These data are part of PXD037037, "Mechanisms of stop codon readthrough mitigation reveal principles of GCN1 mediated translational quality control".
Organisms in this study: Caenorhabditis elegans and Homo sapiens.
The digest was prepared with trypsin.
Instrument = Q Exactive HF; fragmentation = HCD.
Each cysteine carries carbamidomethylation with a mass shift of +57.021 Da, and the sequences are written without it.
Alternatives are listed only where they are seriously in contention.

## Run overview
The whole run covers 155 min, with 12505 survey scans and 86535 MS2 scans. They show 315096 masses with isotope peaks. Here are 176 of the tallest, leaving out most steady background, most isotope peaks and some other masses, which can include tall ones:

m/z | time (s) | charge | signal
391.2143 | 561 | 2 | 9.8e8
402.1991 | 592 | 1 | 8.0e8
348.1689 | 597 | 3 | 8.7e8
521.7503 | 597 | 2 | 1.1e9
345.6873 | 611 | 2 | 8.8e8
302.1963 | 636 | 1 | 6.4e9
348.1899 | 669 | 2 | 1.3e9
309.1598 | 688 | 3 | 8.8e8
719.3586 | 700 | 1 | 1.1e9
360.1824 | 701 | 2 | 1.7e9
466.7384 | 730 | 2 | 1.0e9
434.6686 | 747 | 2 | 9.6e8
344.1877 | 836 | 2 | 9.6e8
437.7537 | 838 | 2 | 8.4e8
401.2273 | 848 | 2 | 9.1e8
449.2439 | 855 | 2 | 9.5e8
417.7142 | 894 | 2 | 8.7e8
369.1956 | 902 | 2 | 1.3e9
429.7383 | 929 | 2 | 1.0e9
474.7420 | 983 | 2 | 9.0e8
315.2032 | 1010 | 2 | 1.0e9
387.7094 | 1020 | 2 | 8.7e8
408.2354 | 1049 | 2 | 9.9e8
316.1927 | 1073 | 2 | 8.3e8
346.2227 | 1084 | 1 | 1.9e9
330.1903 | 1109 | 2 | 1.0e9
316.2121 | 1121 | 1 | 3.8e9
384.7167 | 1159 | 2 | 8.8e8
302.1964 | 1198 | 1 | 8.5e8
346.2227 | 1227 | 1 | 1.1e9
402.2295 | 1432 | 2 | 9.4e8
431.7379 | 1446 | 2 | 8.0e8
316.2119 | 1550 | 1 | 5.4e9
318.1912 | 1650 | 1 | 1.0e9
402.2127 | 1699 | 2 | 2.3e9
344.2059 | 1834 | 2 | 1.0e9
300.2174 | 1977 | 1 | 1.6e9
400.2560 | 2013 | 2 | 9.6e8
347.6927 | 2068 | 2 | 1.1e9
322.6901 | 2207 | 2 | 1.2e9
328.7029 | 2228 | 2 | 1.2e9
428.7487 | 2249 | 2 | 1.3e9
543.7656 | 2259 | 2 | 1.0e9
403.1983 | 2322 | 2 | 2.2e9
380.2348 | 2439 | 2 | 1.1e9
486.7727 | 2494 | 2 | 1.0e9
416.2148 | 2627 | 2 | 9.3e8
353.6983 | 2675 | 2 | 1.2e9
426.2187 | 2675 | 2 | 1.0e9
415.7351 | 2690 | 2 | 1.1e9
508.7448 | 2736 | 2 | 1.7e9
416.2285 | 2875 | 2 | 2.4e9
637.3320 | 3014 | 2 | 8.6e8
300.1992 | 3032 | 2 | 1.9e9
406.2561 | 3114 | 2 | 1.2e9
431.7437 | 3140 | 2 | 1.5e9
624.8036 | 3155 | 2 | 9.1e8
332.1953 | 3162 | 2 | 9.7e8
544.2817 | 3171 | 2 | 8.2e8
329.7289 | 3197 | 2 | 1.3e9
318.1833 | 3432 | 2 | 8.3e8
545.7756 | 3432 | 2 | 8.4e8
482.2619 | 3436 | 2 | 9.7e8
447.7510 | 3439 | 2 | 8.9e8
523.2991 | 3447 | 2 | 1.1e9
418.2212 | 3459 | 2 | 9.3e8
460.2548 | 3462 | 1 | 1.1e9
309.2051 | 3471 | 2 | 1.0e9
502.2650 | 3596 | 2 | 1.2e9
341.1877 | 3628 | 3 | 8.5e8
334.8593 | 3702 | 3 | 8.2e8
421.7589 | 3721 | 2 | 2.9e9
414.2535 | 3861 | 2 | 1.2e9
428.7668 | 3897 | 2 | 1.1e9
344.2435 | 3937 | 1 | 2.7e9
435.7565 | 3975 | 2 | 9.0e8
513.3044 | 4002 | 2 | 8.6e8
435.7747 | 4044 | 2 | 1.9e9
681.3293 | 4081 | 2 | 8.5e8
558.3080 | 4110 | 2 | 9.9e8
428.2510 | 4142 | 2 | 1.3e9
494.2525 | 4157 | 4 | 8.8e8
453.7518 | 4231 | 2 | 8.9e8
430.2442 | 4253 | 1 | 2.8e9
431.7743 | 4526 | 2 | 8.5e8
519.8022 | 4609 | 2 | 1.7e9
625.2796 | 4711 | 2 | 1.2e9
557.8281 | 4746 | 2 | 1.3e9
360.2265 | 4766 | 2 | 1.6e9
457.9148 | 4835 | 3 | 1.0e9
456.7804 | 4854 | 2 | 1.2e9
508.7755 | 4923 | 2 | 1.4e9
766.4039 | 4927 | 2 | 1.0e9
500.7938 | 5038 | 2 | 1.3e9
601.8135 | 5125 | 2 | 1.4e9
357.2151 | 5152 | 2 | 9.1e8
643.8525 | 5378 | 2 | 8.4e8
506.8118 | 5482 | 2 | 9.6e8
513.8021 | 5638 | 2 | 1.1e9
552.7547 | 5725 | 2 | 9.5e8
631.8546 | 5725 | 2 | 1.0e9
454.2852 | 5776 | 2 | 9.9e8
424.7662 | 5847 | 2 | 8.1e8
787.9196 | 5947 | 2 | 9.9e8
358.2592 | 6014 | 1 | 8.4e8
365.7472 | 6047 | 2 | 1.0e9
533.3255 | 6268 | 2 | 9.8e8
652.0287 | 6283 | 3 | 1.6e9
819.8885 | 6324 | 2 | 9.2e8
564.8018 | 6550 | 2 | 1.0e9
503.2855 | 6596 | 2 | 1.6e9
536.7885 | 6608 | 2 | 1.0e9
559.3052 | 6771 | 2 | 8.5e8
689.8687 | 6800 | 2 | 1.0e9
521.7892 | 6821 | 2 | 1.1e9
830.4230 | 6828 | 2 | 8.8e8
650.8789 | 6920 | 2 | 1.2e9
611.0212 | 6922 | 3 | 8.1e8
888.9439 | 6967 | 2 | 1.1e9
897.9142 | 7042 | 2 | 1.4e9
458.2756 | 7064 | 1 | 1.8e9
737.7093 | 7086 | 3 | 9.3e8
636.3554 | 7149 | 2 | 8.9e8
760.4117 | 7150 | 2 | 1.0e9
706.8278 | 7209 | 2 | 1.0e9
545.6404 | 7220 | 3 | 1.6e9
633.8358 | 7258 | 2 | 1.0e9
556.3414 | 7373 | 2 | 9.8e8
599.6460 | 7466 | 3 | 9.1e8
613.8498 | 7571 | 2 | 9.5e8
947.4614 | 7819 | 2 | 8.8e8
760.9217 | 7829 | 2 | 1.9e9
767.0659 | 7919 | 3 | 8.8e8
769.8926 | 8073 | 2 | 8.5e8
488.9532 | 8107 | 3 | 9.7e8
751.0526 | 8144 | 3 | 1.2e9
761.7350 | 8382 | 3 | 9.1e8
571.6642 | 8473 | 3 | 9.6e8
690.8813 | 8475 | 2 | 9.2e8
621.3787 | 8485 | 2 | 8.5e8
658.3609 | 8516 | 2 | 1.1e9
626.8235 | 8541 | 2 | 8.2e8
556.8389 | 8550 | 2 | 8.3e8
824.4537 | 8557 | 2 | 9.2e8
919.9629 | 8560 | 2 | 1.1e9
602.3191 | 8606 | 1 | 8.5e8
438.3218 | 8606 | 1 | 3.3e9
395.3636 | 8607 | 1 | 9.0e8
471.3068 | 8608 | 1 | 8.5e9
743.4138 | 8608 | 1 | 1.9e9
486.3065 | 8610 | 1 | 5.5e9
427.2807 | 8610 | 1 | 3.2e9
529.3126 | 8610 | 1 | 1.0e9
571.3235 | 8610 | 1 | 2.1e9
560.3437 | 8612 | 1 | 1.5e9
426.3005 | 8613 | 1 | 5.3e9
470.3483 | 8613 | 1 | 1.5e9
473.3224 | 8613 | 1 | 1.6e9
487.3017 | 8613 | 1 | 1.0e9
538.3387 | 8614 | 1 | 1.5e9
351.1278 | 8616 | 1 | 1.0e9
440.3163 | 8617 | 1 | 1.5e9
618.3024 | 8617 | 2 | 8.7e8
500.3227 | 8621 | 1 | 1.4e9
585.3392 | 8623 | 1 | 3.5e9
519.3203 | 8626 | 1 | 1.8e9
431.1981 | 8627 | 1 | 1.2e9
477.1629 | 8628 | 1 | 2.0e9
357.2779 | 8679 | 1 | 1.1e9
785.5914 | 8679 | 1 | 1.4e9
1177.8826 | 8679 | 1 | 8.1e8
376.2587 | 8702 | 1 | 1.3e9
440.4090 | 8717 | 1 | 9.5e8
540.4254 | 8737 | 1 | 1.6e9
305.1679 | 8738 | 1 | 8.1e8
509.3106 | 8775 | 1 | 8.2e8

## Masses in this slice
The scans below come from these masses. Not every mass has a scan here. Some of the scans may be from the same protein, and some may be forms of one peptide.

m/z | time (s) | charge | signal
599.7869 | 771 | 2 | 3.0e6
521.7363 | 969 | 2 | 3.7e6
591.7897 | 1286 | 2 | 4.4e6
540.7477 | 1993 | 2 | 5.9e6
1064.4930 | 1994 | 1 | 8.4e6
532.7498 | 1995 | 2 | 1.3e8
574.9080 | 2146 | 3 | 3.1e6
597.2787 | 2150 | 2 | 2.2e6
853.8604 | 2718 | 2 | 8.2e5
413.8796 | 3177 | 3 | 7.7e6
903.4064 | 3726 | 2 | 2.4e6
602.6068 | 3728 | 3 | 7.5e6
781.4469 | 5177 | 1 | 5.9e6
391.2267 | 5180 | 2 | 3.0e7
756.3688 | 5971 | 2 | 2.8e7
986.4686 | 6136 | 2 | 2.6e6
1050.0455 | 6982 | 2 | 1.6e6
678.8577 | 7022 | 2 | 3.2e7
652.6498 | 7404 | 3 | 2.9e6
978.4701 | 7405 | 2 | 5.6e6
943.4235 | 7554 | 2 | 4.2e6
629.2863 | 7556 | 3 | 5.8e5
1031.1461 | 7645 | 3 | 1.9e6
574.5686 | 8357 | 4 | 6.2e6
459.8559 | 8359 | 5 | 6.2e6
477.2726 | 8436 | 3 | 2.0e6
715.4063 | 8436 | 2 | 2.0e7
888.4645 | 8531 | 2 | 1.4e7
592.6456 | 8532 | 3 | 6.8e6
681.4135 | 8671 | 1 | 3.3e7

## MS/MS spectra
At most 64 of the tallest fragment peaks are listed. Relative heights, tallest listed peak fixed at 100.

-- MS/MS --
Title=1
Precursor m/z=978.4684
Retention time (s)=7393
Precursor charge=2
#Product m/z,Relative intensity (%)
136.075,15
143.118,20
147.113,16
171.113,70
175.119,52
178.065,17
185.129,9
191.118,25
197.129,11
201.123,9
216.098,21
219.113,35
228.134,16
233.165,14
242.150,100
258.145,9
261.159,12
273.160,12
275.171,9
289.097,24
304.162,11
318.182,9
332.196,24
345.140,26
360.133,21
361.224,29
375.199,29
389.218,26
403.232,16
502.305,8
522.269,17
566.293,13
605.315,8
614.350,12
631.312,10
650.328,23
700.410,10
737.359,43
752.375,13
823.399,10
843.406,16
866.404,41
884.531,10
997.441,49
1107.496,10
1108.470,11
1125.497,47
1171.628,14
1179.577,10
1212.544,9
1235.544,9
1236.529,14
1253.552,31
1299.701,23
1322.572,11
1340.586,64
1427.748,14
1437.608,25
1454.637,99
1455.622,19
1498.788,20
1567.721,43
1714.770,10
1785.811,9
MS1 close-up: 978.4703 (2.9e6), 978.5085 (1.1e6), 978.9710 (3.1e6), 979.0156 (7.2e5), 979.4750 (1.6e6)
Rank 1: AVAFLNSQQMESGAFAER
Estimated confidence: 0.99
Next best: none found
Protein: TEP1-F (tep-1, Q7YTU0)
Peak identities: 143.118 [a2], 171.113 [b2], 175.119 [y1], 191.118 [internal AF-CO], 216.098 [internal SQ], 219.113 [internal AF], 228.134 [internal LN], 233.165 [internal FL-CO], 242.150 [b3], 261.159 [internal FL], 304.162 [y2], 318.182 [internal VAF], 332.196 [internal AFL], 345.140 [internal ESGA], 361.224 [a4], 375.199 [y3], 389.218 [b4], 502.305 [b5], 522.269 [y4], 650.328 [y6], 737.359 [y7], 866.404 [y8], 997.441 [y9], 1107.496 [y10-H2O], 1108.470 [y10-NH3], 1125.497 [y10], 1235.544 [y11-H2O], 1236.529 [y11-NH3], 1253.552 [y11], 1322.572 [y12-H2O], 1340.586 [y12], 1437.608 [y13-NH3], 1454.637 [y13], 1567.721 [y14], 1785.811 [y16]

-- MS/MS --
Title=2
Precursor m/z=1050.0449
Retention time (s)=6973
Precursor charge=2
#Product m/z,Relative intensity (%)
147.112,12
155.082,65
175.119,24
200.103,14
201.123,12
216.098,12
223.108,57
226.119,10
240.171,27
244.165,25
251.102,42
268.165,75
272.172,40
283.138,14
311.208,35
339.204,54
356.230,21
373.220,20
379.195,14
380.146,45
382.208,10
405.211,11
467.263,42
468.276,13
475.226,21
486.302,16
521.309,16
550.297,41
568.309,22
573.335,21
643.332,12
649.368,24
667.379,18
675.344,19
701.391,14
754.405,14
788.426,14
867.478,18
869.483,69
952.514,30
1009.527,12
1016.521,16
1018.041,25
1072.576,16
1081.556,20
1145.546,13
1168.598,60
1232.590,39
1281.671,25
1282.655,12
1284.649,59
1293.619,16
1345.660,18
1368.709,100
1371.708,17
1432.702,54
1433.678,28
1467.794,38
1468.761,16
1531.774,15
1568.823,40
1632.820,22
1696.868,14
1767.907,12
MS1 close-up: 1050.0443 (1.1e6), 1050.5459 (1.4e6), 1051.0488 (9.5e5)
Rank 1: PGIAQTVSLSEM[Oxidation]PAQSLTPR
Estimated confidence: 0.99
Next best: none found
Protein: TEP1-F (tep-1, Q7YTU0)
Peak identities: 155.082 [b2], 175.119 [y1], 200.103 [internal AQ], 201.123 [internal TV], 216.098 [internal QS], 240.171 [a3], 268.165 [b3], 272.172 [y2], 311.208 [a4], 339.204 [b4], 373.220 [y3], 467.263 [b5], 486.302 [y4], 550.297 [b6-H2O], 568.309 [b6], 573.335 [y5], 649.368 [b7-H2O], 667.379 [b7], 701.391 [y6], 754.405 [b8], 867.478 [b9], 869.483 [y8], 952.514 [y9-CH4SO], 1016.521 [y9], 1018.041 [p-CH4SO 2+], 1081.556 [y10-CH4SO], 1145.546 [y10], 1168.598 [y11-CH4SO], 1232.590 [y11], 1281.671 [y12-CH4SO], 1345.660 [y12], 1368.709 [y13-CH4SO], 1432.702 [y13], 1531.774 [y14], 1568.823 [y15-CH4SO], 1632.820 [y15]

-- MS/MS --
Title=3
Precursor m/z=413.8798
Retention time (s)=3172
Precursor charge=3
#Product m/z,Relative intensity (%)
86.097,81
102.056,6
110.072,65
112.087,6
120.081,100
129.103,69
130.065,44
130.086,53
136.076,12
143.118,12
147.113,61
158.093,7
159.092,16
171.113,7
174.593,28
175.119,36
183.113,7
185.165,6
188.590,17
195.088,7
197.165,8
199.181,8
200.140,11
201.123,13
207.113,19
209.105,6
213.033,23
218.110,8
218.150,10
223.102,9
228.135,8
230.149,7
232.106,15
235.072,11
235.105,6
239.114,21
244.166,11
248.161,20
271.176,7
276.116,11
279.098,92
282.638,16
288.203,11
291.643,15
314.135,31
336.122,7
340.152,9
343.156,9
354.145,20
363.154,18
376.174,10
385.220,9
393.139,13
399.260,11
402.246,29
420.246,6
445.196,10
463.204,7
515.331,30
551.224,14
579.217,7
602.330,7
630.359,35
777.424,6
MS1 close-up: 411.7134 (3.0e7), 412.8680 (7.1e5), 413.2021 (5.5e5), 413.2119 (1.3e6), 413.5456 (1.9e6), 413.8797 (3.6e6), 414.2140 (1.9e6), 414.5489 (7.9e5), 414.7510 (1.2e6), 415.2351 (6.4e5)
Rank 1: HTHSFDINIR
Estimated confidence: 0.99
Next best: none found
Protein: TEP1-F (tep-1, Q7YTU0)
Peak identities: 86.097 [Imm-L/I], 110.072 [Imm-H], 112.087 [Imm-R-NH3], 120.081 [Imm-F], 158.093 [y1-NH3], 175.119 [y1], 188.590 [b3 2+], 200.140 [internal IN-CO], 223.102 [b4-H2O 2+], 228.135 [internal IN], 232.106 [b4 2+], 239.114 [b2], 271.176 [y2-NH3], 288.203 [y2], 354.145 [b6-H2O 2+], 363.154 [b6 2+], 376.174 [b3], 385.220 [y3-NH3], 402.246 [y3], 445.196 [b4-H2O], 463.204 [b4], 515.331 [y4], 630.359 [y5], 777.424 [y6]

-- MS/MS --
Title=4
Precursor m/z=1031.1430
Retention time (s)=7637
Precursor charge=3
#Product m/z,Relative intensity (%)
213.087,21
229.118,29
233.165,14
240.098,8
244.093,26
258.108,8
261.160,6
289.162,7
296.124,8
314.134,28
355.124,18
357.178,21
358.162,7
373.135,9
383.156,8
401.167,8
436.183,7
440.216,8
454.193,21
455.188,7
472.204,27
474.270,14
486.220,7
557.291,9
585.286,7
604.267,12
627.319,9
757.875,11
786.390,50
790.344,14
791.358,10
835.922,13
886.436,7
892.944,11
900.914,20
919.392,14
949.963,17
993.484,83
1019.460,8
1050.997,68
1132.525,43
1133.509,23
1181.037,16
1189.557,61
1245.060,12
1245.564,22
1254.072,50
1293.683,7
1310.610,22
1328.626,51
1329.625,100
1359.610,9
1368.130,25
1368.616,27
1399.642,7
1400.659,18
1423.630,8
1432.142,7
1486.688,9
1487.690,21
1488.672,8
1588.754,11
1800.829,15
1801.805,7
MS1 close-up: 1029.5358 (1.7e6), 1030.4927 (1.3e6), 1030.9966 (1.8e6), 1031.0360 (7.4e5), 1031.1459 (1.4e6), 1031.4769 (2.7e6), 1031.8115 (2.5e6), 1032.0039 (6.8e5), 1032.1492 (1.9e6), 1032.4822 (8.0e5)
Rank 1: VEQDLENYDSNNVGGGFGGPRPWEAIDR
Estimated confidence: 0.99
Next best: none found
Protein: TEP1-F (tep-1, Q7YTU0)
Peak identities: 229.118 [b2], 240.098 [internal EQ-H2O], 244.093 [internal QD], 258.108 [internal EQ], 355.124 [internal EQD-H2O], 357.178 [b3], 358.162 [internal DLE], 373.135 [internal EQD], 454.193 [b4-H2O], 472.204 [b4], 474.270 [y4], 486.220 [internal EQDL], 557.291 [a5], 585.286 [b5], 627.319 [y11 2+], 757.875 [y14 2+], 786.390 [y15 2+], 835.922 [y16 2+], 886.436 [y7], 892.944 [y17 2+], 949.963 [y18 2+], 993.484 [y19 2+], 1050.997 [y20 2+], 1132.525 [y21 2+], 1181.037 [y22-NH3 2+], 1189.557 [y22 2+], 1245.060 [b23 2+], 1245.564 [y23-NH3 2+], 1254.072 [y23 2+], 1310.610 [y24 2+], 1359.610 [y25-NH3 2+], 1368.130 [y25 2+], 1423.630 [y26-NH3 2+], 1432.142 [y26 2+]

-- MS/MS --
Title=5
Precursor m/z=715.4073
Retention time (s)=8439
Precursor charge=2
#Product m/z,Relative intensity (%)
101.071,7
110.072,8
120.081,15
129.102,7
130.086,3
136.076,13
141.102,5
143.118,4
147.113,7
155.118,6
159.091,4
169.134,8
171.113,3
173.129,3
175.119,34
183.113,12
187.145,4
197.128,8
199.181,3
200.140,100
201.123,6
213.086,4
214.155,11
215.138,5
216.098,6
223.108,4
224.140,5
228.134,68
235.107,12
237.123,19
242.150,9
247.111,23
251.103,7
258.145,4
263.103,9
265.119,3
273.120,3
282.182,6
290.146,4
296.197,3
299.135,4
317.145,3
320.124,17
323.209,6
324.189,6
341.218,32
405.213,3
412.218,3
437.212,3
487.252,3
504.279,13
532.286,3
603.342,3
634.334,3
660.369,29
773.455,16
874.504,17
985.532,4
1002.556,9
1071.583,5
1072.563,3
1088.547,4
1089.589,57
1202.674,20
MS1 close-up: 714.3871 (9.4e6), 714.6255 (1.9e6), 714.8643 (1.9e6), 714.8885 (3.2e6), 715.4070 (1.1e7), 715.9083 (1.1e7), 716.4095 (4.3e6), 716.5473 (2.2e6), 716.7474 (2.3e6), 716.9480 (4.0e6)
Rank 1: NLISQTIGVTLDR
Estimated confidence: 0.99
Next best: none found
Protein: TEP1-F (tep-1, Q7YTU0)
Peak identities: 101.071 [Imm-Q], 143.118 [internal IG-CO], 171.113 [internal IG], 173.129 [internal IS-CO], 175.119 [y1], 183.113 [internal IS-H2O], 187.145 [internal TI-CO], 197.128 [internal TI-H2O], 200.140 [a2], 201.123 [internal IS], 215.138 [internal TI], 216.098 [internal SQ], 228.134 [b2], 258.145 [internal GVT], 273.120 [y2-NH3], 290.146 [y2], 299.135 [internal SQT-H2O], 317.145 [internal SQT], 323.209 [b3-H2O], 324.189 [b3-NH3], 341.218 [b3], 487.252 [y4-NH3], 504.279 [y4], 603.342 [y5], 660.369 [y6], 773.455 [y7], 874.504 [y8], 985.532 [y9-NH3], 1002.556 [y9], 1071.583 [y10-H2O], 1072.563 [y10-NH3], 1089.589 [y10], 1202.674 [y11]

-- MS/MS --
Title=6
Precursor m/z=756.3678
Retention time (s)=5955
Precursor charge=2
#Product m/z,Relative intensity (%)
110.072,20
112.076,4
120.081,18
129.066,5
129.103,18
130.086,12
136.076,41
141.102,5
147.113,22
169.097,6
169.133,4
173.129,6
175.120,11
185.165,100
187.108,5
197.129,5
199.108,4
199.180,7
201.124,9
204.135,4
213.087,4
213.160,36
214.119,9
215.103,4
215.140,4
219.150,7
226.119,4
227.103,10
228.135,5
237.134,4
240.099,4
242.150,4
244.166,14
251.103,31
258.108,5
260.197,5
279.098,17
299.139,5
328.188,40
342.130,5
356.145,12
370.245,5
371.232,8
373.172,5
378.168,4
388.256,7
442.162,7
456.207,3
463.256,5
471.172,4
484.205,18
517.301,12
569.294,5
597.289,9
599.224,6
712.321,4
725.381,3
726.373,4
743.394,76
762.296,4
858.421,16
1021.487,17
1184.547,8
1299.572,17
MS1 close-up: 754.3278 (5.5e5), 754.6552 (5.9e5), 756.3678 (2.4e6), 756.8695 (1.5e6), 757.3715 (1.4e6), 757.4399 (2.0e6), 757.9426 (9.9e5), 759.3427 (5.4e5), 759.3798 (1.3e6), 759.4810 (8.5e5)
Rank 1: LVDYYDPEEQLK
Estimated confidence: 0.99
Next best: none found
Protein: TEP1-F (tep-1, Q7YTU0)
Peak identities: 129.103 [y1-H2O], 130.086 [y1-NH3], 136.076 [Imm-Y], 147.113 [y1], 185.165 [a2], 187.108 [internal VD-CO], 199.108 [internal PE-CO], 213.087 [internal DP], 213.160 [b2], 215.103 [internal VD], 227.103 [internal PE], 240.099 [internal EQ-H2O], 242.150 [internal QL], 251.103 [internal DY-CO], 258.108 [internal EQ], 260.197 [y2], 279.098 [internal DY], 328.188 [b3], 342.130 [internal DPE], 356.145 [internal PEE], 370.245 [y3-H2O], 371.232 [y3-NH3], 378.168 [internal VDY], 388.256 [y3], 442.162 [internal DYY], 471.172 [internal DPEE], 484.205 [internal PEEQ], 517.301 [y4], 597.289 [internal PEEQL], 725.381 [y6-H2O], 726.373 [y6-NH3], 743.394 [y6], 858.421 [y7], 1021.487 [y8], 1184.547 [y9], 1299.572 [y10]

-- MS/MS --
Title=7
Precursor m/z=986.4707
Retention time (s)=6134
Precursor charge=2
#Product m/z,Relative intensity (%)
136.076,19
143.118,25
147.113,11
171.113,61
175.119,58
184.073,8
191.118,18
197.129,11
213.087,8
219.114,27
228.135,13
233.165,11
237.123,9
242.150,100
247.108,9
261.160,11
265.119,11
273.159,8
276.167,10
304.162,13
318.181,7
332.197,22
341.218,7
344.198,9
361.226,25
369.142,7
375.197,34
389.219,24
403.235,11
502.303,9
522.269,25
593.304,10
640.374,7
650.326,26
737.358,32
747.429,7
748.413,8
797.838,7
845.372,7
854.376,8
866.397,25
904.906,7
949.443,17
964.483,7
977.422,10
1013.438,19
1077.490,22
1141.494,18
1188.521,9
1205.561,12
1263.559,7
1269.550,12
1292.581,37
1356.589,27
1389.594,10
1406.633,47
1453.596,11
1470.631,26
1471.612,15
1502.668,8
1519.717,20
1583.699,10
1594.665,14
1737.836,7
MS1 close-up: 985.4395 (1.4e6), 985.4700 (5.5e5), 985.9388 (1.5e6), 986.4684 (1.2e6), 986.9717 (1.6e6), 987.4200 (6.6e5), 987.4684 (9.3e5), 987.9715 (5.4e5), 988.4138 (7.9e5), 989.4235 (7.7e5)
Relative to scan 1, the neutral mass is about 16.00 Da heavier. The peaks in common include scan 1's b5, y1, y2, y3, y4, y6, y7 and y8. Shifted by that mass: that scan's y9 to 1013.438, y10 to 1141.494, y11 to 1269.550, y12 to 1356.589, y13 to 1470.631.
Rank 1: AVAFLNSQQM[Oxidation]ESGAFAER
Estimated confidence: 0.99
Next best: none found
Protein: TEP1-F (tep-1, Q7YTU0)
Peak identities: 143.118 [a2], 171.113 [b2], 175.119 [y1], 191.118 [internal AF-CO], 219.114 [internal AF], 228.135 [internal LN], 233.165 [internal FL-CO], 242.150 [b3], 261.160 [internal FL], 304.162 [y2], 318.181 [internal VAF], 332.197 [internal AFL], 361.226 [a4], 375.197 [y3], 389.219 [b4], 502.303 [b5], 522.269 [y4], 593.304 [y5], 650.326 [y6], 737.358 [y7], 866.397 [y8], 949.443 [y9-CH4SO], 1013.438 [y9], 1077.490 [y10-CH4SO], 1141.494 [y10], 1205.561 [y11-CH4SO], 1269.550 [y11], 1292.581 [y12-CH4SO], 1356.589 [y12], 1406.633 [y13-CH4SO], 1453.596 [y13-NH3], 1470.631 [y13], 1519.717 [y14-CH4SO], 1583.699 [y14]

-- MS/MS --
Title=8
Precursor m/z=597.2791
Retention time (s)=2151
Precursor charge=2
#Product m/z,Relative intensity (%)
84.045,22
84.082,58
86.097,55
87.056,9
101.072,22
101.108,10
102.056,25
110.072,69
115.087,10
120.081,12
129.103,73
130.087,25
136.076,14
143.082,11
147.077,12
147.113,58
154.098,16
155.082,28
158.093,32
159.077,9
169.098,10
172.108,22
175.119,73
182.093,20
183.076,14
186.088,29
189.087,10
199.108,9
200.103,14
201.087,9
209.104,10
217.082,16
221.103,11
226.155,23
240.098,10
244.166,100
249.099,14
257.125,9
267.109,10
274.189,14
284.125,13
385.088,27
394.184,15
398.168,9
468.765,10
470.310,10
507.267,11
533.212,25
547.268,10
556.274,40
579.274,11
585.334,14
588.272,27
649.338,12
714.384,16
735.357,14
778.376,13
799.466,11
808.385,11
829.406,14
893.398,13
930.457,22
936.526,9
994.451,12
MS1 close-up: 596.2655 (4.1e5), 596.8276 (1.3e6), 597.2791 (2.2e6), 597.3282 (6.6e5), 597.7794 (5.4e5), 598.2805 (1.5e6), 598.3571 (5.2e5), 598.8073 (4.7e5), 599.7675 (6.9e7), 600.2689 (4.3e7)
Rank 1: QATDEDM[Oxidation]IVR
Estimated confidence: 0.99
Next best: none found
Protein: TEP1-F (tep-1, Q7YTU0)
Peak identities: 84.045 [Imm-E-H2O], 86.097 [Imm-L/I], 101.072 [a1], 102.056 [Imm-E], 158.093 [y1-NH3], 172.108 [a2], 175.119 [y1], 182.093 [b2-H2O], 183.076 [b2-NH3], 200.103 [b2], 274.189 [y2], 284.125 [b3-NH3], 398.168 [b4-H2O], 470.310 [y4-CH4SO], 585.334 [y5-CH4SO], 588.272 [p-H2O 2+], 649.338 [y5], 778.376 [y6], 829.406 [y7-CH4SO], 893.398 [y7], 930.457 [y8-CH4SO], 994.451 [y8]

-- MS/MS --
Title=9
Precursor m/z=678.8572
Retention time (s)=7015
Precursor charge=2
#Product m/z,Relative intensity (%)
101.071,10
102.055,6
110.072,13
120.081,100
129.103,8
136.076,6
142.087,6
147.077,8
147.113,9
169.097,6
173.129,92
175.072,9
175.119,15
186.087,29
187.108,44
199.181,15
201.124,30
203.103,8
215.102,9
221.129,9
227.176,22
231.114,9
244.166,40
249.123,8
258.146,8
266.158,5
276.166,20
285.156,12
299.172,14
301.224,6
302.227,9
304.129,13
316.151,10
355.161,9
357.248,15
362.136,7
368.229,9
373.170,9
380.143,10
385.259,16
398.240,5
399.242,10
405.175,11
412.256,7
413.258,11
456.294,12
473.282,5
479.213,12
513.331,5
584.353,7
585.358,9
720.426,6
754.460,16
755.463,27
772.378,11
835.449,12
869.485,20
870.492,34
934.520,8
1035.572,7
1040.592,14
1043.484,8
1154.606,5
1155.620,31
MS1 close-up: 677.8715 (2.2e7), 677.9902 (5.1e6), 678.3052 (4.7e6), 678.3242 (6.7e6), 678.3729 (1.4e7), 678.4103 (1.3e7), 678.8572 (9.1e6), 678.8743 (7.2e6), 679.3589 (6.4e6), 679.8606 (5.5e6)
Rank 1: SSFTVDTYVLPK
Estimated confidence: 0.99
Next best: none found
Protein: TEP1-F (tep-1, Q7YTU0)
Peak identities: 120.081 [Imm-F], 129.103 [y1-H2O], 136.076 [Imm-Y], 147.077 [a2], 147.113 [y1], 175.072 [b2], 244.166 [y2], 304.129 [b3-H2O], 316.151 [internal TVD], 357.248 [y3], 362.136 [internal DTY-H2O], 380.143 [internal DTY], 405.175 [b4-H2O], 479.213 [internal VDTY], 720.426 [y6], 835.449 [y7], 934.520 [y8], 1035.572 [y9]

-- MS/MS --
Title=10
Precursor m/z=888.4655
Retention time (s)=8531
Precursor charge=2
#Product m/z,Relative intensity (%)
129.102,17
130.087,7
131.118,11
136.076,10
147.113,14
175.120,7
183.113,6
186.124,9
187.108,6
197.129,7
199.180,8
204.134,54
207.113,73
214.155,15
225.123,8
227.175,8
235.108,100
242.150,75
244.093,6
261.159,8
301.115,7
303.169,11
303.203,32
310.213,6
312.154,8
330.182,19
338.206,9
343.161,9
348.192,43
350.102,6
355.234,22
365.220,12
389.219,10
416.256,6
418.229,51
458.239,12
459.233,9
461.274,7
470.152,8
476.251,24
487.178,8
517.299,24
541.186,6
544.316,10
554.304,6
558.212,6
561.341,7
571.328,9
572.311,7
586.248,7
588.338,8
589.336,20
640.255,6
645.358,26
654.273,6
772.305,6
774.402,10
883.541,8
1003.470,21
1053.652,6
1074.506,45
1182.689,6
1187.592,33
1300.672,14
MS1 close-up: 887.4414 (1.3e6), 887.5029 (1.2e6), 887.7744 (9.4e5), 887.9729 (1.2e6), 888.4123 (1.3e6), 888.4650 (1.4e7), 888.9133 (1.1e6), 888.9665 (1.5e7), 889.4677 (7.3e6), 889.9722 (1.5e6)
Rank 1: SFLQLLADNEGAVDVGK
Estimated confidence: 0.99
Next best: none found
Protein: TEP1-F (tep-1, Q7YTU0)
Peak identities: 129.102 [y1-H2O], 130.087 [y1-NH3], 147.113 [y1], 186.124 [y2-H2O], 187.108 [y2-NH3], 199.180 [internal LL-CO], 204.134 [y2], 207.113 [a2], 214.155 [internal LQ-CO], 227.175 [internal LL], 235.108 [b2], 242.150 [internal LQ], 244.093 [internal NE], 261.159 [internal FL], 301.115 [internal ADN], 303.203 [y3], 330.182 [b3-H2O], 343.161 [internal GAVD], 348.192 [b3], 355.234 [internal LQL], 389.219 [internal FLQ], 418.229 [y4], 458.239 [b4-H2O], 476.251 [b4], 517.299 [y5], 561.341 [a5], 571.328 [b5-H2O], 572.311 [b5-NH3], 588.338 [y6], 589.336 [b5], 645.358 [y7], 774.402 [y8], 1003.470 [y10], 1074.506 [y11], 1187.592 [y12], 1300.672 [y13]

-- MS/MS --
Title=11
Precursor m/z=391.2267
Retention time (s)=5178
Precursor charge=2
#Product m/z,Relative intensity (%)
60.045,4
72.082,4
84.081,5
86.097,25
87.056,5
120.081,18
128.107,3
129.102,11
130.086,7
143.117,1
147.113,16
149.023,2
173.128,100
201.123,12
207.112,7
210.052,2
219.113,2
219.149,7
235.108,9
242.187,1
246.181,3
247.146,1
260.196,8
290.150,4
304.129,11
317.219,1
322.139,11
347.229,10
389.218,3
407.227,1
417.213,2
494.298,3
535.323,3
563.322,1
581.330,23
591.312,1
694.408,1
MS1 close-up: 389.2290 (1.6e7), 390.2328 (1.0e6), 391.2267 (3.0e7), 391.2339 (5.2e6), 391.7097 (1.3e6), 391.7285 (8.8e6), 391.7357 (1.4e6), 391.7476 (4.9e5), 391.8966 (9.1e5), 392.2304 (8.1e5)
Rank 1: SLSFSLK
Estimated confidence: 0.99
Next best: none found
Protein: TEP1-F (tep-1, Q7YTU0)
Peak identities: 60.045 [a1], 84.081 [Imm-K-NH3], 86.097 [Imm-L/I], 120.081 [Imm-F], 129.102 [y1-H2O], 130.086 [y1-NH3], 147.113 [y1], 173.128 [a2], 201.123 [b2], 207.112 [internal SF-CO], 235.108 [internal SF], 242.187 [y2-H2O], 260.196 [y2], 304.129 [internal SFS-H2O], 322.139 [internal SFS], 347.229 [y3], 417.213 [b4-H2O], 494.298 [y4], 563.322 [y5-H2O], 581.330 [y5], 694.408 [y6]

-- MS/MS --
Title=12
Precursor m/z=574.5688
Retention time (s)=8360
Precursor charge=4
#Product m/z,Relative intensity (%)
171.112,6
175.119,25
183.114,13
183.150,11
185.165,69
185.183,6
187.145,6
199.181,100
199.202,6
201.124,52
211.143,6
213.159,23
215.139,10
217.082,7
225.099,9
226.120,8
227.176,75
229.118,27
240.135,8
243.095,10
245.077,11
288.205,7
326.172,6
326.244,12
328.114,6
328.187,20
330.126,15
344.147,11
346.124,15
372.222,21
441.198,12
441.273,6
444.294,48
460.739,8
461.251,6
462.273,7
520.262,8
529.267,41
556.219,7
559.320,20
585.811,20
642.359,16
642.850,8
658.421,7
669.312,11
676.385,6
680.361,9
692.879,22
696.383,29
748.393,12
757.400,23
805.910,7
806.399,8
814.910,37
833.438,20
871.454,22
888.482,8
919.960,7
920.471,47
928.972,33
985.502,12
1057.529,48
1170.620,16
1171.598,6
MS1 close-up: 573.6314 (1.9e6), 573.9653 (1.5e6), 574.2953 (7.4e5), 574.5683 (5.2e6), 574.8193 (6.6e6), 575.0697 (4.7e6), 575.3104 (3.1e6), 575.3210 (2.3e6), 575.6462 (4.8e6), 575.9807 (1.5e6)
Rank 1: ILVLDLDETLIHSHHDGVLR
Estimated confidence: 0.99
Next best: none found
Protein: CTD nuclear envelope phosphatase 1 homolog (cnep-1, Q20432) (or a close relative)
Peak identities: 175.119 [y1], 185.165 [internal LV-CO], 187.145 [internal TL-CO], 199.181 [a2], 201.124 [internal LD-CO], 213.159 [internal LV], 215.139 [internal TL], 217.082 [internal DE-CO], 225.099 [internal HS], 227.176 [b2], 229.118 [internal LD], 245.077 [internal DE], 288.205 [y2], 326.244 [b3], 328.114 [internal DET-H2O], 328.187 [internal VLD], 344.147 [internal DLD], 346.124 [internal DET], 441.273 [internal LVLD], 444.294 [y4], 460.739 [y8 2+], 520.262 [y9-H2O 2+], 529.267 [y9 2+], 559.320 [y5], 585.811 [y10 2+], 642.359 [y11 2+], 692.879 [y12 2+], 696.383 [y6], 748.393 [y13-H2O 2+], 757.400 [y13 2+], 805.910 [y14-H2O 2+], 806.399 [y14-NH3 2+], 814.910 [y14 2+], 833.438 [y7], 871.454 [y15 2+], 919.960 [y16-H2O 2+], 920.471 [y8], 928.972 [y16 2+], 985.502 [y17 2+], 1057.529 [y9], 1170.620 [y10]

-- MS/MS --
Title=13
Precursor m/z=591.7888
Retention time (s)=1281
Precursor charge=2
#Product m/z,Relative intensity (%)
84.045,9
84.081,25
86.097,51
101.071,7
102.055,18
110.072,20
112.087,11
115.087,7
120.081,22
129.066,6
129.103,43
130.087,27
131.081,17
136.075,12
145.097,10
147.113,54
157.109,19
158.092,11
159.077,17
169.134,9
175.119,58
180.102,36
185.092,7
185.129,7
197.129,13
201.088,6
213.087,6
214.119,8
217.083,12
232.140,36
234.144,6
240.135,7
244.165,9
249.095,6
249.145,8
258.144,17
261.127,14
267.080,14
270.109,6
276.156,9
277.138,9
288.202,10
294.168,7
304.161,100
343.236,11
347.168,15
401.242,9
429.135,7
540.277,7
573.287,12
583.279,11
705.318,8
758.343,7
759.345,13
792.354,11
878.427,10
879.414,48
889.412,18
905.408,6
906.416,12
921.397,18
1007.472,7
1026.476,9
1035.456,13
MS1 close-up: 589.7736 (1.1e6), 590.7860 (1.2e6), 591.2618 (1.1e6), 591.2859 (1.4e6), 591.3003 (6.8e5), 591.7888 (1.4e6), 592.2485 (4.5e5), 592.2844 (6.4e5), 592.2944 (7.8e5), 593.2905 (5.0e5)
Rank 1: RHPEIMDER
Estimated confidence: 0.99
Next best: none found
Protein: NADH dehydrogenase [ubiquinone] 1 beta subcomplex subunit 10 (ndub-10, Q93831)
Peak identities: 84.045 [Imm-E-H2O], 86.097 [Imm-L/I], 102.055 [Imm-E], 110.072 [Imm-H], 112.087 [Imm-R-NH3], 157.109 [y1-H2O], 158.092 [y1-NH3], 175.119 [y1], 276.156 [b2-H2O], 277.138 [b2-NH3], 294.168 [b2], 304.161 [y2], 583.279 [p-NH3 2+], 792.354 [y6], 879.414 [b7], 889.412 [y7], 1026.476 [y8]

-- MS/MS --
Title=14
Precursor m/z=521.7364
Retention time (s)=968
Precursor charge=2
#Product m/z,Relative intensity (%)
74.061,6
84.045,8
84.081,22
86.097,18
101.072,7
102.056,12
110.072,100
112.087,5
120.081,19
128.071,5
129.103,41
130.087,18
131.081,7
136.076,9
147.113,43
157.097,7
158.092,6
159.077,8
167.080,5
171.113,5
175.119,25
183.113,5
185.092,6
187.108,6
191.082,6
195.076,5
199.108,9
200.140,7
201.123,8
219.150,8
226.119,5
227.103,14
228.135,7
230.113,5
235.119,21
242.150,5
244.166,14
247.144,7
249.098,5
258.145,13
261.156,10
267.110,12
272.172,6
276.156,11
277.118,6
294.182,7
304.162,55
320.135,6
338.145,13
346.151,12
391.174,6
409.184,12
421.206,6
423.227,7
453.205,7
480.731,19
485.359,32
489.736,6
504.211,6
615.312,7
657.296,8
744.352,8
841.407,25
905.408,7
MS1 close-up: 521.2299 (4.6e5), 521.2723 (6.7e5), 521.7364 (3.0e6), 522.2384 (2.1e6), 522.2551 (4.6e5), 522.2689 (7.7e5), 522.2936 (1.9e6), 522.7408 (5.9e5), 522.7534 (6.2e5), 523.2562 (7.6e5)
Rank 1: HPEIM[Oxidation]DER
Estimated confidence: 0.98
Next best: none found
Protein: NADH dehydrogenase [ubiquinone] 1 beta subcomplex subunit 10 (ndub-10, Q93831)
Peak identities: 84.045 [Imm-E-H2O], 86.097 [Imm-L/I], 102.056 [Imm-E], 110.072 [Imm-H], 112.087 [Imm-R-NH3], 158.092 [y1-NH3], 175.119 [y1], 235.119 [b2], 304.162 [y2], 346.151 [b3-H2O], 421.206 [y7-CH4SO 2+], 453.205 [y7 2+], 489.736 [p-CH4SO 2+], 615.312 [y5-CH4SO], 744.352 [y6-CH4SO], 841.407 [y7-CH4SO], 905.408 [y7]

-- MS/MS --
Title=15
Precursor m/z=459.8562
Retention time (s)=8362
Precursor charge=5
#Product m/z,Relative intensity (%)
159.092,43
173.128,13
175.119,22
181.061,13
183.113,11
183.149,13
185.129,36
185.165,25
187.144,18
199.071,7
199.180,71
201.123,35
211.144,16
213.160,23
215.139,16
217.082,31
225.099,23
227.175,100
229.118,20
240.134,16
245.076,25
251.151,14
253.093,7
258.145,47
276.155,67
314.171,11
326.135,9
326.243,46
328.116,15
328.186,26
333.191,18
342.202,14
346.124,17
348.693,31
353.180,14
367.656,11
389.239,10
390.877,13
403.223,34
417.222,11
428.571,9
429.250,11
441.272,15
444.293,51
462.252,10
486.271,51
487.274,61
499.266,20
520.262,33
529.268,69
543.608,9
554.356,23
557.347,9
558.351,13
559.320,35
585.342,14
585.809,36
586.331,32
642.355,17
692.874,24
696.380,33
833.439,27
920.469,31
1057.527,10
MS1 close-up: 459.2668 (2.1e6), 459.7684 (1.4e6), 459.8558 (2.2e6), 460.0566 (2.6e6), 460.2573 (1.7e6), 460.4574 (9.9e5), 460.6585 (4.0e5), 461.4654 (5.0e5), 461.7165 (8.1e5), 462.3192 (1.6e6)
The same neutral mass as scan 12, in a different charge state and at about the same time. Recurring here: scan 12's y6, y7, y8, y9, y9 2+, y10 2+, y11 2+ and y12 2+.
Rank 1: ILVLDLDETLIHSHHDGVLR
Estimated confidence: 0.99
Next best: none found
Protein: CTD nuclear envelope phosphatase 1 homolog (cnep-1, Q20432) (or a close relative)
Peak identities: 175.119 [y1], 185.165 [internal LV-CO], 187.144 [internal TL-CO], 199.180 [a2], 201.123 [internal LD-CO], 213.160 [internal LV], 215.139 [internal TL], 217.082 [internal DE-CO], 225.099 [internal HS], 227.175 [b2], 229.118 [internal LD], 245.076 [internal DE], 251.151 [internal IH], 253.093 [internal HD], 326.243 [b3], 328.116 [internal DET-H2O], 328.186 [internal VLD], 342.202 [internal LDL], 346.124 [internal DET], 348.693 [y6 2+], 353.180 [y9 3+], 390.877 [y10 3+], 417.222 [y7 2+], 428.571 [y11 3+], 441.272 [internal LVLD], 444.293 [y4], 462.252 [y12 3+], 520.262 [y9-H2O 2+], 529.268 [y9 2+], 543.608 [y14 3+], 554.356 [b5], 559.320 [y5], 585.809 [y10 2+], 642.355 [y11 2+], 692.874 [y12 2+], 696.380 [y6], 833.439 [y7], 920.469 [y8], 1057.527 [y9]

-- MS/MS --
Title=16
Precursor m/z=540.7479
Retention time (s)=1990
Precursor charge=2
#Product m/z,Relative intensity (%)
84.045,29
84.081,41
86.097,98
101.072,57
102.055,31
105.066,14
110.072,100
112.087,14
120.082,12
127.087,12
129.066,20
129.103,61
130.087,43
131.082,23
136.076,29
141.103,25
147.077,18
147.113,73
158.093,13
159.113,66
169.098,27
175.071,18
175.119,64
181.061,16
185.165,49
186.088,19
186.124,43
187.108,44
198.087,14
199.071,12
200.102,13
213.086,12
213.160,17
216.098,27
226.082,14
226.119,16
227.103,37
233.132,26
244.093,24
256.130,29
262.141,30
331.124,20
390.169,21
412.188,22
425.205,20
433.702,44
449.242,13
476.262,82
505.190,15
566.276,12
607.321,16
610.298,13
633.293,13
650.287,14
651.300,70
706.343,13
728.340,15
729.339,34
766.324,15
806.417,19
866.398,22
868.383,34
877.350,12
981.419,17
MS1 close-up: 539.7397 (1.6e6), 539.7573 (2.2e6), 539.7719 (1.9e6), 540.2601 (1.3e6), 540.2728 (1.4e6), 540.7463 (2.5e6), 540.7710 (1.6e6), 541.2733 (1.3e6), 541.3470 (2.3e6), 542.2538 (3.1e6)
Rank 1: VSQDP[Oxidation]EFDK
Estimated confidence: 0.45
Next best: none found
Protein: NADH dehydrogenase [ubiquinone] 1 beta subcomplex subunit 10 (ndub-10, Q93831), if the peptide is right
Peak identities: 84.045 [Imm-E-H2O], 84.081 [Imm-K-NH3], 101.072 [Imm-Q], 102.055 [Imm-E], 120.082 [Imm-F], 129.103 [y1-H2O], 130.087 [y1-NH3], 147.113 [y1], 159.113 [a2], 169.098 [b2-H2O], 187.108 [b2], 262.141 [y2], 331.124 [internal SQD], 390.169 [internal P[Oxidation]EF], 412.188 [b4-H2O], 505.190 [internal DP[Oxidation]EF], 633.293 [y5-H2O], 651.300 [y5], 766.324 [y6], 877.350 [y7-NH3], 981.419 [y8]

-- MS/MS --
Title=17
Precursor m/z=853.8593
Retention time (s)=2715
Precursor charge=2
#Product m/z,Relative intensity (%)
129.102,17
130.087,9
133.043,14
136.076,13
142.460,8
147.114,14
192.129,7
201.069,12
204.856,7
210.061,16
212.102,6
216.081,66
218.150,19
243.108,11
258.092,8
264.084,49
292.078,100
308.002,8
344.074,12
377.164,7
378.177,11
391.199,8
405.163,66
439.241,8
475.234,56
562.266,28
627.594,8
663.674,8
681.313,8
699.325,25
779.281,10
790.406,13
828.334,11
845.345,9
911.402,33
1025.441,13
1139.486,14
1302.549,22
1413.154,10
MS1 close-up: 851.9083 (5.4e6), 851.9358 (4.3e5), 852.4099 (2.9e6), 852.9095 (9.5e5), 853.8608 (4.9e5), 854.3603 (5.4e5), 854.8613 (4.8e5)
Rank 1: CMLYNNPDHSPCAK
Estimated confidence: 0.99
Next best: none found
Protein: NADH dehydrogenase [ubiquinone] 1 beta subcomplex subunit 10 (ndub-10, Q93831)
Peak identities: 129.102 [y1-H2O], 130.087 [y1-NH3], 133.043 [a1], 136.076 [Imm-Y], 147.114 [y1], 212.102 [internal NP], 218.150 [y2], 258.092 [internal PC], 264.084 [a2], 292.078 [b2], 377.164 [a3], 378.177 [y3], 391.199 [internal LYN], 405.163 [b3], 475.234 [y4], 562.266 [y5], 681.313 [y6-H2O], 699.325 [y6], 779.281 [b6-NH3], 845.345 [p-NH3 2+], 911.402 [y8], 1025.441 [y9], 1139.486 [y10], 1302.549 [y11]

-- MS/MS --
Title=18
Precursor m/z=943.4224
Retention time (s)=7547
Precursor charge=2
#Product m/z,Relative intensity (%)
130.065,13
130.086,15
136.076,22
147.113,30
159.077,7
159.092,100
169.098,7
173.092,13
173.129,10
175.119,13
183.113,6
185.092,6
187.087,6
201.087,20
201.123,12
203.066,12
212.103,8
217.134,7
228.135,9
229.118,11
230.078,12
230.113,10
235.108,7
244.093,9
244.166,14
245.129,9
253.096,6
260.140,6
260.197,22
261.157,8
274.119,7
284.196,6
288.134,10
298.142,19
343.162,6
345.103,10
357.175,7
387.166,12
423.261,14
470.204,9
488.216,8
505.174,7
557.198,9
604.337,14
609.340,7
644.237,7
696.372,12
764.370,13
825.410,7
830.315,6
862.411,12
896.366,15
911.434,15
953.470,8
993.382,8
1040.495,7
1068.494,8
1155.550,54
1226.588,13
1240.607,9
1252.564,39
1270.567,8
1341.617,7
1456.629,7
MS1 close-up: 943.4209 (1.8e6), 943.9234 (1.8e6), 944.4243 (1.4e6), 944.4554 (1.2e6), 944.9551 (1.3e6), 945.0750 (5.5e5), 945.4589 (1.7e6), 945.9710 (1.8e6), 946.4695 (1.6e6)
Rank 1: DSLNDDAPFFCSQEIK
Estimated confidence: 0.99
Next best: none found
Protein: TEP1-F (tep-1, Q7YTU0)
Peak identities: 130.086 [y1-NH3], 147.113 [y1], 203.066 [b2], 260.197 [y2], 298.142 [b3-H2O], 343.162 [internal LND], 345.103 [internal NDD], 505.174 [internal CSQE], 604.337 [y5], 764.370 [y6], 911.434 [y7], 1040.495 [y8-H2O], 1155.550 [y9], 1226.588 [y10], 1341.617 [y11], 1456.629 [y12]

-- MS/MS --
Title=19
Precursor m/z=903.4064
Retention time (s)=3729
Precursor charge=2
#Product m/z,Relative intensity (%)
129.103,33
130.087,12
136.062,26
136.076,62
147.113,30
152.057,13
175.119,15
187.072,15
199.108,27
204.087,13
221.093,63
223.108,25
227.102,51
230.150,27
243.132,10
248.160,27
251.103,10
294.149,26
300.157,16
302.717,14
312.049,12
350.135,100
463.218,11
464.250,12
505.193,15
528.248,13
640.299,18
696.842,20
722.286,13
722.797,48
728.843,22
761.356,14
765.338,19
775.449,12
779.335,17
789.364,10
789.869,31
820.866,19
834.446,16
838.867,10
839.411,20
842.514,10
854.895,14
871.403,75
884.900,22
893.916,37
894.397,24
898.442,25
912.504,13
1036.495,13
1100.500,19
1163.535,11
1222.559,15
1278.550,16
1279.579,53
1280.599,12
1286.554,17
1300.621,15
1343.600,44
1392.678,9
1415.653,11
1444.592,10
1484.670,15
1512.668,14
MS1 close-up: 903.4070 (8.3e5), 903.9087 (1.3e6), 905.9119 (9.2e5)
Rank 1: YGELGGESDVRDAYM[Oxidation]K
Estimated confidence: 0.99
Next best: none found
Protein: NADH dehydrogenase [ubiquinone] 1 beta subcomplex subunit 10 (ndub-10, Q93831)
Peak identities: 129.103 [y1-H2O], 130.087 [y1-NH3], 136.076 [Imm-Y], 147.113 [y1], 221.093 [b2], 230.150 [y2-CH4SO], 294.149 [y2], 300.157 [internal GEL], 350.135 [b3], 463.218 [b4], 464.250 [y4-CH4SO], 528.248 [y4], 696.842 [y13-CH4SO 2+], 728.843 [y13 2+], 834.446 [y7-CH4SO], 871.403 [p-CH4SO 2+], 894.397 [p-H2O 2+], 898.442 [y7], 1100.500 [y9], 1163.535 [b11], 1278.550 [b12], 1286.554 [y11], 1343.600 [y12], 1392.678 [y13-CH4SO], 1484.670 [a14], 1512.668 [b14]

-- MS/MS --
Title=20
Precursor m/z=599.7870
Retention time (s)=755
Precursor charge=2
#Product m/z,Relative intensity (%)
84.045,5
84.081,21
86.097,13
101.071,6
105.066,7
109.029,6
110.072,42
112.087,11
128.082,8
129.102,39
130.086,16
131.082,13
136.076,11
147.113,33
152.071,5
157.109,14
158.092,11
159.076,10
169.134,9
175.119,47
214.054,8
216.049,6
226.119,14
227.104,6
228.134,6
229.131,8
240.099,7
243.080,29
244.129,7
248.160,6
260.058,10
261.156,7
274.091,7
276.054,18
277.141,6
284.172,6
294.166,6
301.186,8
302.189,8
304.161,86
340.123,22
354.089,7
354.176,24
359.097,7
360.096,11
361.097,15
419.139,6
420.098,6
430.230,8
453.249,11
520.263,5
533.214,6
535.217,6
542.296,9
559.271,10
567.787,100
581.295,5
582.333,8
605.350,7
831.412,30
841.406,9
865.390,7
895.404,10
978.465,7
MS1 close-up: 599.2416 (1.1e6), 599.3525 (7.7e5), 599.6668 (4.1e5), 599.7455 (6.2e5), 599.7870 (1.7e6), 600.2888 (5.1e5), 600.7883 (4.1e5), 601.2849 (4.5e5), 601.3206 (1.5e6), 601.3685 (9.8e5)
Compared with scan 13, this peptide measures about 16.00 Da heavier. The peaks in common include scan 13's b2, y1 and y2. Shifted by that mass: scan 13's b7 to 895.404.
Rank 1: RHPEIM[Oxidation]DER
Estimated confidence: 0.98
Next best: none found
Protein: NADH dehydrogenase [ubiquinone] 1 beta subcomplex subunit 10 (ndub-10, Q93831)
Peak identities: 84.045 [Imm-E-H2O], 86.097 [Imm-L/I], 110.072 [Imm-H], 112.087 [Imm-R-NH3], 157.109 [y1-H2O], 158.092 [y1-NH3], 175.119 [y1], 277.141 [b2-NH3], 294.166 [b2], 304.161 [y2], 520.263 [b4], 567.787 [p-CH4SO 2+], 831.412 [b7-CH4SO], 841.406 [y7-CH4SO], 895.404 [b7], 978.465 [y8-CH4SO]

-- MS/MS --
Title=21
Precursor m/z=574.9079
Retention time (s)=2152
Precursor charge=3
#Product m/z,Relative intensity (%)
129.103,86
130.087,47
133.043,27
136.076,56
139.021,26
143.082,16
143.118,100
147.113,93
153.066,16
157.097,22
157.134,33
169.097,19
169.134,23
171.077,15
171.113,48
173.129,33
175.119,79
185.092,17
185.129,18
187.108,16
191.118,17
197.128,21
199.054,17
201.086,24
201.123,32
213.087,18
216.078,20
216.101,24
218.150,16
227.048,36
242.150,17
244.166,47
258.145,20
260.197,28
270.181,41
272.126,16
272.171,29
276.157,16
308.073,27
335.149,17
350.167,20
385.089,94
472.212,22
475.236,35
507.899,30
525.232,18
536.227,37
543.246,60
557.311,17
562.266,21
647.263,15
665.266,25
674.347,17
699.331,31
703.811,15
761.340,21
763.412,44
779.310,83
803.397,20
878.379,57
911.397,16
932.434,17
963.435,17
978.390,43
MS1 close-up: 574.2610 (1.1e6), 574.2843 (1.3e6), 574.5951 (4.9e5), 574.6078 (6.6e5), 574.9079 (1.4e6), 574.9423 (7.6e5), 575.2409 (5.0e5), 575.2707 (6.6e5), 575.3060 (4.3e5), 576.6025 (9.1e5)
Compared with scan 17, the neutral mass is about 16.00 Da heavier. The peaks in common include scan 17's y1, y2, y4, y5, y6 and y8. Shifted by that mass: that scan's b2 to 308.073.
Rank 1: CM[Oxidation]LYNNPDHSPCAK
Estimated confidence: 0.99
Next best: none found
Protein: NADH dehydrogenase [ubiquinone] 1 beta subcomplex subunit 10 (ndub-10, Q93831)
Peak identities: 129.103 [y1-H2O], 130.087 [y1-NH3], 133.043 [a1], 136.076 [Imm-Y], 147.113 [y1], 201.123 [y2-NH3], 218.150 [y2], 308.073 [b2], 350.167 [y6 2+], 475.236 [y4], 562.266 [y5], 699.331 [y6], 911.397 [y8]

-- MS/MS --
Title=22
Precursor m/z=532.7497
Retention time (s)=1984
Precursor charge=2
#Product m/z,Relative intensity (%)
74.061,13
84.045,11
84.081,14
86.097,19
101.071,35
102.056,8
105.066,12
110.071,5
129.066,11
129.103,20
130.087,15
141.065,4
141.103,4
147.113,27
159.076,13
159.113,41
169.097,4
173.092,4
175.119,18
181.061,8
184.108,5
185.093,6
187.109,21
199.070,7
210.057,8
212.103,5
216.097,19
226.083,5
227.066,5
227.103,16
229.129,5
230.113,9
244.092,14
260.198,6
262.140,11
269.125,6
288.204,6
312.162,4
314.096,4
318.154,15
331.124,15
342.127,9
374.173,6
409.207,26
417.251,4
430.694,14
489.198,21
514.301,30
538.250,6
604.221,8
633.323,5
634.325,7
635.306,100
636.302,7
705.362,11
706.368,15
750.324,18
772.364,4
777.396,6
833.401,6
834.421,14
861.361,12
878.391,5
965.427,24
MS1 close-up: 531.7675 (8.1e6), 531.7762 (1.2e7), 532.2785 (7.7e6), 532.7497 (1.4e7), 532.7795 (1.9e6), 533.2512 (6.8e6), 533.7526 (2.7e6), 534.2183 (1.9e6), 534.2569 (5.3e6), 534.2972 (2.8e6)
Rank 1: VSQDPEFDK
Estimated confidence: 0.99
Next best: none found
Protein: NADH dehydrogenase [ubiquinone] 1 beta subcomplex subunit 10 (ndub-10, Q93831)
Peak identities: 84.045 [Imm-E-H2O], 84.081 [Imm-K-NH3], 101.071 [Imm-Q], 102.056 [Imm-E], 129.103 [y1-H2O], 130.087 [y1-NH3], 147.113 [y1], 159.113 [a2], 169.097 [b2-H2O], 187.109 [b2], 216.097 [internal SQ], 227.103 [internal PE], 244.092 [internal QD], 262.140 [y2], 318.154 [y5 2+], 331.124 [internal SQD], 342.127 [internal DPE], 374.173 [internal PEF], 409.207 [y3], 430.694 [y7-H2O 2+], 489.198 [internal DPEF], 538.250 [y4], 635.306 [y5], 750.324 [y6], 861.361 [y7-NH3], 878.391 [y7], 965.427 [y8]

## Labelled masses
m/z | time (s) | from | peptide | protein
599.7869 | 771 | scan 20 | RHPEIM[Oxidation]DER | ndub-10
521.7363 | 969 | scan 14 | HPEIM[Oxidation]DER | ndub-10
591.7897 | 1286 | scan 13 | RHPEIMDER | ndub-10
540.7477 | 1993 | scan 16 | VSQDP[Oxidation]EFDK (only a guess) | ndub-10, if the peptide is right
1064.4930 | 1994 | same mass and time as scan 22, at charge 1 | VSQDPEFDK | ndub-10
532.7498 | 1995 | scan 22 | VSQDPEFDK | ndub-10
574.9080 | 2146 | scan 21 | CM[Oxidation]LYNNPDHSPCAK | ndub-10
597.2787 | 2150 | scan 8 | QATDEDM[Oxidation]IVR | tep-1
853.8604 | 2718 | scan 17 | CMLYNNPDHSPCAK | ndub-10
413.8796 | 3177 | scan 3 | HTHSFDINIR | tep-1
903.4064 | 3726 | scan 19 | YGELGGESDVRDAYM[Oxidation]K | ndub-10
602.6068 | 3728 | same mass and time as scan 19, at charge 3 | YGELGGESDVRDAYM[Oxidation]K | ndub-10
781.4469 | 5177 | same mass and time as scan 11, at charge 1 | SLSFSLK | tep-1
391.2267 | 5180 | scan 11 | SLSFSLK | tep-1
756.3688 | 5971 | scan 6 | LVDYYDPEEQLK | tep-1
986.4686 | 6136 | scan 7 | AVAFLNSQQM[Oxidation]ESGAFAER | tep-1
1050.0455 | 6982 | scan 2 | PGIAQTVSLSEM[Oxidation]PAQSLTPR | tep-1
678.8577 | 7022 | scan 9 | SSFTVDTYVLPK | tep-1
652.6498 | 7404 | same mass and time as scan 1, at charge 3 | AVAFLNSQQMESGAFAER | tep-1
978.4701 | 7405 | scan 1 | AVAFLNSQQMESGAFAER | tep-1
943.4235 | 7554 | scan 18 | DSLNDDAPFFCSQEIK | tep-1
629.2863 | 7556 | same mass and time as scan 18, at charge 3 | DSLNDDAPFFCSQEIK | tep-1
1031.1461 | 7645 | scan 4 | VEQDLENYDSNNVGGGFGGPRPWEAIDR | tep-1
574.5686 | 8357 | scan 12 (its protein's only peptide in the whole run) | ILVLDLDETLIHSHHDGVLR | cnep-1 (or a close relative) (rests on one peptide)
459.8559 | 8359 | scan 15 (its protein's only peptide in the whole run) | ILVLDLDETLIHSHHDGVLR | cnep-1 (or a close relative) (rests on one peptide)
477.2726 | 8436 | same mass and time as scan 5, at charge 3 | NLISQTIGVTLDR | tep-1
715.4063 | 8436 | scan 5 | NLISQTIGVTLDR | tep-1
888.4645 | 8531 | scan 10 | SFLQLLADNEGAVDVGK | tep-1
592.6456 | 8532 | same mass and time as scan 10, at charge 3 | SFLQLLADNEGAVDVGK | tep-1
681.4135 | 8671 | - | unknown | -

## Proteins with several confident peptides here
- Scans 1, 2, 3, 4, 5, 6, 7, 8, 9, 10, 11 and 18: 11 peptides of TEP1-F (tep-1, Q7YTU0). These scans cover residues 63-72, 93-112, 188-200, 232-243, 493-516, 642-669, 1084-1101, 1289-1298, 1336-1351 and 1448-1459 of its 1516 residues.
- Scans 13, 14, 17, 19, 20, 21 and 22: 5 peptides of NADH dehydrogenase [ubiquinone] 1 beta subcomplex subunit 10 (ndub-10, Q93831). These scans cover residues 117-130, 146-161, 171-179 and 241-249 of its 260 residues. Scan 16 may belong here too.